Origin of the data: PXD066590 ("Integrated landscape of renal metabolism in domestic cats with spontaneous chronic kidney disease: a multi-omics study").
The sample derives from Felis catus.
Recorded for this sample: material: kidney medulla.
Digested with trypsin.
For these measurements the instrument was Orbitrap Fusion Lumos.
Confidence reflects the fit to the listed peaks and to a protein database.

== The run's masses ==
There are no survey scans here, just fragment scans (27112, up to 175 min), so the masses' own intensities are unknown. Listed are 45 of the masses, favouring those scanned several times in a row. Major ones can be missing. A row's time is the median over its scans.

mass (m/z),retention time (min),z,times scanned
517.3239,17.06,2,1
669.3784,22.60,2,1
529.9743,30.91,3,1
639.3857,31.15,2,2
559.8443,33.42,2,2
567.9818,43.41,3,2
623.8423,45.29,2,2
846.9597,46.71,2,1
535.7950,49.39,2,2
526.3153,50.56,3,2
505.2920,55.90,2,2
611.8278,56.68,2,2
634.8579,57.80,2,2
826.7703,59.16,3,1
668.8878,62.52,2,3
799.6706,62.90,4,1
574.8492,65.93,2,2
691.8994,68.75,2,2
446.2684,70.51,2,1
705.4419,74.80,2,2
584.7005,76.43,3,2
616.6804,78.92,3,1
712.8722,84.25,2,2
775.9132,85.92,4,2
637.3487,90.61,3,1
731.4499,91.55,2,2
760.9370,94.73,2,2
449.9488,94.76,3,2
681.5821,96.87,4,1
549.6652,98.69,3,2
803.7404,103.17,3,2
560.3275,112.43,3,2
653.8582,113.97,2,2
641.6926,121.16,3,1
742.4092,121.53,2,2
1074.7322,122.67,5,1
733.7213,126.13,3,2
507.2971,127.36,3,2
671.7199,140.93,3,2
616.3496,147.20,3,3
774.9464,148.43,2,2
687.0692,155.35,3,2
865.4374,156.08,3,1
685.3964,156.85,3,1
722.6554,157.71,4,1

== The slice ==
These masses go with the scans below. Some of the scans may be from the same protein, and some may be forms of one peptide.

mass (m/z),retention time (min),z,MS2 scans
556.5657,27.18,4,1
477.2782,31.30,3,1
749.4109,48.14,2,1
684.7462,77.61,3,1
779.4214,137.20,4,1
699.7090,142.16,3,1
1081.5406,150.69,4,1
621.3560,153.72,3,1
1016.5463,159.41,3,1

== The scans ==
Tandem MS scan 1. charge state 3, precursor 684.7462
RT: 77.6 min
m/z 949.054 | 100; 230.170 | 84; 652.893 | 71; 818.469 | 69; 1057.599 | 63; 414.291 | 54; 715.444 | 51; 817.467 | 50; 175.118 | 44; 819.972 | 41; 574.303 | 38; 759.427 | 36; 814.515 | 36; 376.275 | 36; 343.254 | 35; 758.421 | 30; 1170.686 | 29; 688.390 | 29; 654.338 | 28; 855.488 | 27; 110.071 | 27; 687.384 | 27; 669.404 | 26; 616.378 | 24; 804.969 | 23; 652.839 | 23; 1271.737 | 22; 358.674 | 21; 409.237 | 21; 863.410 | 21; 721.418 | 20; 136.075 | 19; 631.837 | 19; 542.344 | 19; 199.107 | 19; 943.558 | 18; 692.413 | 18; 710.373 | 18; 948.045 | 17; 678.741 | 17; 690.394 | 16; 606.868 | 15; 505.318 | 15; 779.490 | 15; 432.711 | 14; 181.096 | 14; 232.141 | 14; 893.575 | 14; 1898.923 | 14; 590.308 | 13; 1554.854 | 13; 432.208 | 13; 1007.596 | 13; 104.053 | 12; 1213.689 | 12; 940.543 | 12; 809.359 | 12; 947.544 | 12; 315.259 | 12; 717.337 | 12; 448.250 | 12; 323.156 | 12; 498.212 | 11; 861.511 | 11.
Peak annotations: 175.118 is y1, 230.170 is tag ion, 232.141 is y2, 315.259 is a1, 343.254 is b1, 414.291 is b2, 505.318 is y7-NH3(2+), 542.344 is y8(2+), 606.868 is y9(2+), 669.404 is y6, 678.741 is prec-H2O(3+), 692.413 is b9(2+), 804.969 is b11(2+), 819.972 is y13(2+), 855.488 is y14(2+), 861.511 is b12(2+)
Leading candidate: [TMT6plex]-LAPISEEGK[TMT6plex]PQLVGR
Confidence in the match: very strong, 99%
From: non-specific serine/threonine protein kinase (WNK4, A0ABI7X7D7)
Likely interfering peptide: [TMT6plex]-AASDIAMTELPPTHPIR (3+), giving 574.303 is b4, 687.384 is b5, 758.421 is b6, 817.467 is y7

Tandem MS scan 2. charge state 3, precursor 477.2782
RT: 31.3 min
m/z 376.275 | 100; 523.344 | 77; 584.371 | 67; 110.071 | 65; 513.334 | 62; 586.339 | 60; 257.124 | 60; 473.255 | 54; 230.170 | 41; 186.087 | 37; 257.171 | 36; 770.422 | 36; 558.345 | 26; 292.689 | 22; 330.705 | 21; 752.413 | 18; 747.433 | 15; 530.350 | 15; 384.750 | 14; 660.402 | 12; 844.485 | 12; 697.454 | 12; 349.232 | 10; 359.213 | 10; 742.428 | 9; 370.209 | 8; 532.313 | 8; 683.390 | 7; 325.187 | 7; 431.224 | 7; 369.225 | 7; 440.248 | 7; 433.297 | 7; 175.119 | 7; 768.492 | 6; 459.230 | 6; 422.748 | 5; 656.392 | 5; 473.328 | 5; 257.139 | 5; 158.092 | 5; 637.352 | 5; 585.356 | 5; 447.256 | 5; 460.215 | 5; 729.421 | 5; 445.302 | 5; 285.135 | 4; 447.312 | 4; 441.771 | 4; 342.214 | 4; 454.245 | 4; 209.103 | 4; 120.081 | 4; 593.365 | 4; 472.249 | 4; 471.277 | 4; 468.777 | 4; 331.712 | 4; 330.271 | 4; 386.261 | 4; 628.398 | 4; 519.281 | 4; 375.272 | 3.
Peak annotations: 110.071 is imm. H, 120.081 is imm. F, 230.170 is tag ion, 257.139 is int. HF-CO, 285.135 is int. HF, 325.187 is int. NLP, 330.705 is y3(2+), 359.213 is b1, 376.275 is y1, 422.748 is y5(2+), 454.245 is b6(2+), 471.277 is prec-H2O(3+), 473.255 is b2, 523.344 is y2, 558.345 is a3, 586.339 is b3, 660.402 is y3, 683.390 is b4, 729.421 is y4-H2O, 742.428 is a5, 747.433 is y4, 752.413 is b5-H2O, 770.422 is b5, 844.485 is y5
Leading candidate: [TMT6plex]-ENLPSHFK[TMT6plex]
Confidence in the match: very strong, 99%
From: Phosphatidylinositol 5-phosphate 4-kinase type-2 gamma (PIP4K2C, A0ABI7Z5Z7)

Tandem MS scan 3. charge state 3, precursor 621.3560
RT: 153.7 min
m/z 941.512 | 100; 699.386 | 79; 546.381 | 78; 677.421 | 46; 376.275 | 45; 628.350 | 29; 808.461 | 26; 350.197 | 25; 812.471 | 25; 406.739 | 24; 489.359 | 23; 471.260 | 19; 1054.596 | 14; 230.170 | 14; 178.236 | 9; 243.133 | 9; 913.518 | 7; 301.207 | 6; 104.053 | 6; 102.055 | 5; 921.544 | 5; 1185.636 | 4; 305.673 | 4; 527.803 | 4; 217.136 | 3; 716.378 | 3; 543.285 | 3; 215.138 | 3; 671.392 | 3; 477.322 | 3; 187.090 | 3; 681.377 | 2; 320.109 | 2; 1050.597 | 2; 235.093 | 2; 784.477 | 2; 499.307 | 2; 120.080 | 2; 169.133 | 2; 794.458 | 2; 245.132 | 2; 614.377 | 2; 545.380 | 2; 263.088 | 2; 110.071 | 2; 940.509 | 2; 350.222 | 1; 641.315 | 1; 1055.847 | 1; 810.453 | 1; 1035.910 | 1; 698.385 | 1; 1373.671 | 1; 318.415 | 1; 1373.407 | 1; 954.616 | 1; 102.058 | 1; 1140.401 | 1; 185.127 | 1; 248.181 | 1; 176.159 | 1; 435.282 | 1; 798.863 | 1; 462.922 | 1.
Peak annotations: 102.055 is imm. E, 104.053 is imm. M, 185.127 is int. AL, 215.138 is int. LE-CO, 217.136 is int. IM-CO, 230.170 is tag ion, 235.093 is int. MM-CO, 243.133 is int. LE, 245.132 is int. IM, 263.088 is int. MM, 301.207 is b1, 320.109 is int. MMG, 376.275 is y1, 489.359 is y2, 499.307 is b3, 546.381 is y3, 628.350 is b4, 641.315 is int. PTEALE, 671.392 is a5, 677.421 is y4, 681.377 is b5-H2O, 699.386 is b5, 784.477 is a6, 794.458 is b6-H2O, 808.461 is y5, 812.471 is b6, 913.518 is a7, 921.544 is y6, 941.512 is b7, 1050.597 is y7, 1054.596 is b8, 1185.636 is b9
Leading candidate: [TMT6plex]-APTEALEIMMGLK[TMT6plex]
Confidence in the match: very strong, 99%
From: Microtubule-associated protein (MAP4, A0ABI8AQJ9)

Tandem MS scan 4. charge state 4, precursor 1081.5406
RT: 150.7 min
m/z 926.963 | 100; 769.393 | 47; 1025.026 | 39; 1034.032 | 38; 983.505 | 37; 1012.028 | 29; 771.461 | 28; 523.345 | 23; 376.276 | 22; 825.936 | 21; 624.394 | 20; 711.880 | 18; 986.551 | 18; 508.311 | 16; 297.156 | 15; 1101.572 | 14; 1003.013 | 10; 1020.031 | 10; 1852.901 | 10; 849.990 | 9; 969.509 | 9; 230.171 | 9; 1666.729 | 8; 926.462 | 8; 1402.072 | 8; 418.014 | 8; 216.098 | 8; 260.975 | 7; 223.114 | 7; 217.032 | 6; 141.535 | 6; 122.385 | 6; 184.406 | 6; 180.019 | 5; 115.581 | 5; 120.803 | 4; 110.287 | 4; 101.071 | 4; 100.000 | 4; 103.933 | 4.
Peak annotations: 101.071 is imm. Q, 216.098 is int. SQ, 230.171 is tag ion, 297.156 is int. PAQ, 376.276 is y1, 508.311 is b5(2+), 523.345 is y2, 624.394 is y3, 711.880 is b8(2+), 769.393 is b9(2+), 771.461 is y4, 825.936 is b10(2+), 926.963 is b12(2+), 983.505 is b13(2+), 986.551 is y6, 1025.026 is b14-H2O(2+), 1034.032 is b14(2+), 1101.572 is y7
Leading candidate: [TMT6plex]-EALK[TMT6plex]DEYDDLSDLTPAQQETLSDWDSQFTFK[TMT6plex]
Confidence in the match: strong, 90%
From: Membrane-associated progesterone receptor component 1 (PGRMC1, M3WUA3)

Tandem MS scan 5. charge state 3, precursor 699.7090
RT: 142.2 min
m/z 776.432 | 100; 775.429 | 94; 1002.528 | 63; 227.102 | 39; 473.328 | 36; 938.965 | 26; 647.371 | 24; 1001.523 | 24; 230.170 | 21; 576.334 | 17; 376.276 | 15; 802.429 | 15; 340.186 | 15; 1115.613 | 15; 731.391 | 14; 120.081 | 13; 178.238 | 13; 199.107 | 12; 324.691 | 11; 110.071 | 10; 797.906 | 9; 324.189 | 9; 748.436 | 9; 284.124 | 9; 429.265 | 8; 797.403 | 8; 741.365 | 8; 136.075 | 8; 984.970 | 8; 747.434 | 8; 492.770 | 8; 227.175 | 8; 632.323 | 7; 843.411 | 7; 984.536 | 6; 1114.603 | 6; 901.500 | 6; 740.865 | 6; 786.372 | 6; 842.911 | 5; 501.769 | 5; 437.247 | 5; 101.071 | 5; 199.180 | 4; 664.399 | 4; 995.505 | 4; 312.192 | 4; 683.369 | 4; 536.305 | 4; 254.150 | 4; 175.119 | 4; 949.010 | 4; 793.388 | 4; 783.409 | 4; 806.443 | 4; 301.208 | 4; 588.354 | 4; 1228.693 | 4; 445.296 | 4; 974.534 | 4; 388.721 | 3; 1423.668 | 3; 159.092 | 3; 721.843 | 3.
Peak annotations: 136.075 is imm. Y, 159.092 is imm. W, 230.170 is tag ion, 376.276 is y1, 473.328 is y2, 588.354 is y3, 632.323 is b3, 731.391 is b4, 802.429 is b5, 901.500 is b6, 984.536 is b7-H2O
Leading candidate: [TMT6plex]-TDWVAVTLYAC[Carbamidomethyl]DPK[TMT6plex]
Confidence in the match: very strong, 99%
From: Mannose receptor C-type 1 (MRC1, A0ABI7XE34)

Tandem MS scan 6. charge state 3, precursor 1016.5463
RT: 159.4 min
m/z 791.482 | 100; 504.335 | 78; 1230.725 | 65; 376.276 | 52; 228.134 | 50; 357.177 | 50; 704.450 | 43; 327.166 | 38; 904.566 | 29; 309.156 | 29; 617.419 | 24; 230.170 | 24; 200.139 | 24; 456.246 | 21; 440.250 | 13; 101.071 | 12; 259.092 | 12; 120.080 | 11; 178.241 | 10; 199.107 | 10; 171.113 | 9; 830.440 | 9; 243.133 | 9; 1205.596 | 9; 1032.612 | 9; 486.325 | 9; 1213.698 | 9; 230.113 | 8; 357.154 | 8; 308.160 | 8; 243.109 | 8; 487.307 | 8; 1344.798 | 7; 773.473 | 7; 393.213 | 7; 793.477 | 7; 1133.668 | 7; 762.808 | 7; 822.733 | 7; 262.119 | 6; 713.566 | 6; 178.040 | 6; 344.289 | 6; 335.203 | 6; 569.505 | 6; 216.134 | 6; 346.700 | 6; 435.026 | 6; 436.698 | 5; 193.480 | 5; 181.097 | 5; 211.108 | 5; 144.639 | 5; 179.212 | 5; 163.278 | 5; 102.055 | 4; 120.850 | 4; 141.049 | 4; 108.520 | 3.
Peak annotations: 101.071 is imm. Q, 102.055 is imm. E, 120.080 is imm. F, 171.113 is int. PT-CO, 181.097 is int. PT-H2O, 199.107 is int. PT, 200.139 is a2, 211.108 is b2-NH3, 228.134 is b2, 230.113 is int. TQ, 230.170 is tag ion, 243.109 is int. NQ, 243.133 is int. LE, 259.092 is int. EE, 262.119 is int. NF, 309.156 is int. PTQ-H2O, 327.166 is int. PTQ, 357.154 is int. NNQ, 357.177 is b3, 376.276 is y1, 440.250 is int. LPTQ, 456.246 is b4, 486.325 is y2-H2O, 487.307 is y2-NH3, 504.335 is y2, 617.419 is y3, 704.450 is y4, 773.473 is y5-H2O, 791.482 is y5, 830.440 is b7, 904.566 is y6, 1133.668 is y8, 1205.596 is b10, 1213.698 is y9-NH3, 1230.725 is y9
Leading candidate: NLEVLNFFNNQIEELPTQISSLQK[TMT6plex]
Confidence in the match: very strong, 99%
From: Disease resistance R13L4/SHOC-2-like LRR domain-containing protein (RSU1, A0ABI7YST8)

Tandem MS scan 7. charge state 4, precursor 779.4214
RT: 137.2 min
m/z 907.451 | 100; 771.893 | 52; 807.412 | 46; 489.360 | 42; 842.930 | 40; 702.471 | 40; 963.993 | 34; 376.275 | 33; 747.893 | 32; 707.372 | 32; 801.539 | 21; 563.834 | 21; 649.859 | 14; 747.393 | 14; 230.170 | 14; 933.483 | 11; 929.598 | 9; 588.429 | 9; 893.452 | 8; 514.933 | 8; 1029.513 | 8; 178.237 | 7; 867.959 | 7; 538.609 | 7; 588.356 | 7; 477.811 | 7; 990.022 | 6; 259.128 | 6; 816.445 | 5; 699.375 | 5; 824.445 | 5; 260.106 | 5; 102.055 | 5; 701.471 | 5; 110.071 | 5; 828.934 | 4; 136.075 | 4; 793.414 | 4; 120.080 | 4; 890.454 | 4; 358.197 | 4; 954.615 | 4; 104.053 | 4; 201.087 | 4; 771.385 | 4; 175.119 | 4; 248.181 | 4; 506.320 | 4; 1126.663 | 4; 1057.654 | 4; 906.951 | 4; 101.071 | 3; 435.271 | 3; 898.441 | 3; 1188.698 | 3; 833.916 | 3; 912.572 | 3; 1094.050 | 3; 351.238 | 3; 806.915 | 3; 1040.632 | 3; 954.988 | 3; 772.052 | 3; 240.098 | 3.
Peak annotations: 101.071 is imm. Q, 102.055 is imm. E, 104.053 is imm. M, 201.087 is int. EA, 230.170 is tag ion, 260.106 is int. MQ, 351.238 is b2(2+), 376.275 is y1, 477.811 is b5(2+), 489.360 is y2, 506.320 is b6(2+), 563.834 is b7(2+), 588.429 is y3, 649.859 is b9(2+), 701.471 is b2, 702.471 is y4, 707.372 is b10(2+), 771.893 is b11(2+), 801.539 is y5, 807.412 is b12(2+), 842.930 is b13(2+), 898.441 is b14-H2O(2+), 907.451 is b14(2+), 912.572 is y6-NH3, 929.598 is y6, 954.615 is b5, 954.988 is b15-H2O(2+), 963.993 is b15(2+), 1029.513 is b16(2+), 1040.632 is y7-NH3, 1057.654 is y7, 1126.663 is b7, 1188.698 is y8
Leading candidate: [TMT6plex]-K[TMT6plex]NPGVGN[Deamidated]GDDEAAELMQQVNVLK[TMT6plex]
Confidence in the match: very strong, 99%
From: End-binding protein 1 (MAPRE1, A0ABI7ZAR0)

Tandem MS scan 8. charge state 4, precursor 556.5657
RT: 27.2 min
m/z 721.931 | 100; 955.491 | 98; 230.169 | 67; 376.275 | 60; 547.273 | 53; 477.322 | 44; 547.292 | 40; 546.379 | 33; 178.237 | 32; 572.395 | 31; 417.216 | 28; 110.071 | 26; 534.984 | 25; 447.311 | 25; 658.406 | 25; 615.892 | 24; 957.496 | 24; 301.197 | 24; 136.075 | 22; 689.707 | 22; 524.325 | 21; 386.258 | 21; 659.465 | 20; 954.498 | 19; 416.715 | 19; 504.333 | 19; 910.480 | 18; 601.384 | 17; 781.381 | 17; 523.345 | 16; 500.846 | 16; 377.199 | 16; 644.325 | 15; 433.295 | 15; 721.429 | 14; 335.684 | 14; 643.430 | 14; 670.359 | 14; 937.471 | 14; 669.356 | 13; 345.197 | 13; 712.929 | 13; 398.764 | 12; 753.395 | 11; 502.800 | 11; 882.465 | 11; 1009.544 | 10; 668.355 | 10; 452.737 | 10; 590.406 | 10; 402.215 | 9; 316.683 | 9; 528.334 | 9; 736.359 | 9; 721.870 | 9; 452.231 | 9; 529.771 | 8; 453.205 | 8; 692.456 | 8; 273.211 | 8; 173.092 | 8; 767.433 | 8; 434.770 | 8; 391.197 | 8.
Peak annotations: 110.071 is imm. H, 230.169 is tag ion, 345.197 is b1, 376.275 is y1, 391.197 is b5(2+), 500.846 is y5(2+), 547.273 is b3, 572.395 is y3, 615.892 is y7(2+), 643.430 is y4, 644.325 is b4, 712.929 is y9-H2O(2+), 721.931 is y9(2+), 781.381 is b5
Leading candidate: [TMT6plex]-DMAPHPDTEK[TMT6plex]APVK[TMT6plex]
Confidence in the match: very strong, 99%
From: Microtubule-associated protein (MAP4, A0ABI8AQJ9)

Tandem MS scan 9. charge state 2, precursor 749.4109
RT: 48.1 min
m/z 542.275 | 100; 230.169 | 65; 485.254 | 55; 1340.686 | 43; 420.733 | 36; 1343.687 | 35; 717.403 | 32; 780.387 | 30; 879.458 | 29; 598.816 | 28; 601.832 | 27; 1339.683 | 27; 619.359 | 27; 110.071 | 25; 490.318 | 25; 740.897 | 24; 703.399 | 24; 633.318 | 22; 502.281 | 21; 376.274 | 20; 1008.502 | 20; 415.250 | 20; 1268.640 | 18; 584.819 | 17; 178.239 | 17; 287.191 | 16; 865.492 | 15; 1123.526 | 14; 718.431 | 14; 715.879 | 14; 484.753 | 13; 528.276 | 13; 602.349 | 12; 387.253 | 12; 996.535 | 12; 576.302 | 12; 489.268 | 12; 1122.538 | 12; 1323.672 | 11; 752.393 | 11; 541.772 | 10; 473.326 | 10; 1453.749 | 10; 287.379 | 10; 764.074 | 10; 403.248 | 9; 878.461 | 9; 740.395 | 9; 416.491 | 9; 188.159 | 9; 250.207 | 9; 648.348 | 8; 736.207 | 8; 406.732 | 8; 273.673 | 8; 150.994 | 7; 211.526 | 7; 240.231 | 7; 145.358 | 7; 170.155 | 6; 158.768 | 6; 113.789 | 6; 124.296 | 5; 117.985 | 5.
Peak annotations: 230.169 is tag ion, 287.191 is b1, 376.274 is y1, 387.253 is a2, 415.250 is b2, 485.254 is b3-NH3, 490.318 is y2, 502.281 is b3, 619.359 is y3, 633.318 is b4, 718.431 is y4, 740.395 is prec-H2O(2+), 740.897 is prec-NH3(2+), 752.393 is a5, 780.387 is b5, 865.492 is y5, 879.458 is b6, 996.535 is y6, 1008.502 is b7, 1122.538 is b8
Leading candidate: [TMT6plex]-GQSMFVENK[TMT6plex]
Confidence in the match: very strong, 99%
From: G-protein coupled receptors family 3 profile domain-containing protein (GPRC5C, A0ABI8AC25)

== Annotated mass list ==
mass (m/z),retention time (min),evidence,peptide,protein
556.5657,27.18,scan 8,[TMT6plex]-DMAPHPDTEK[TMT6plex]APVK[TMT6plex],MAP4
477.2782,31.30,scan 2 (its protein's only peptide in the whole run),[TMT6plex]-ENLPSHFK[TMT6plex],PIP4K2C (rests on one peptide)
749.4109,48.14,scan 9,[TMT6plex]-GQSMFVENK[TMT6plex],GPRC5C
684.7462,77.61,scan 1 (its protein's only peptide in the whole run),[TMT6plex]-LAPISEEGK[TMT6plex]PQLVGR,WNK4 (rests on one peptide)
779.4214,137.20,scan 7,[TMT6plex]-K[TMT6plex]NPGVGN[Deamidated]GDDEAAELMQQVNVLK[TMT6plex],MAPRE1
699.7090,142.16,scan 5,[TMT6plex]-TDWVAVTLYAC[Carbamidomethyl]DPK[TMT6plex],MRC1
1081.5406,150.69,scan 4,[TMT6plex]-EALK[TMT6plex]DEYDDLSDLTPAQQETLSDWDSQFTFK[TMT6plex],PGRMC1
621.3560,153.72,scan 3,[TMT6plex]-APTEALEIMMGLK[TMT6plex],MAP4
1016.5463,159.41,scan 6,NLEVLNFFNNQIEELPTQISSLQK[TMT6plex],RSU1

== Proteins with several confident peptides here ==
- Scans 3 and 8: 2 peptides of Microtubule-associated protein (MAP4, A0ABI8AQJ9). These scans cover residues 237-249 and 454-467 of its 2258 residues.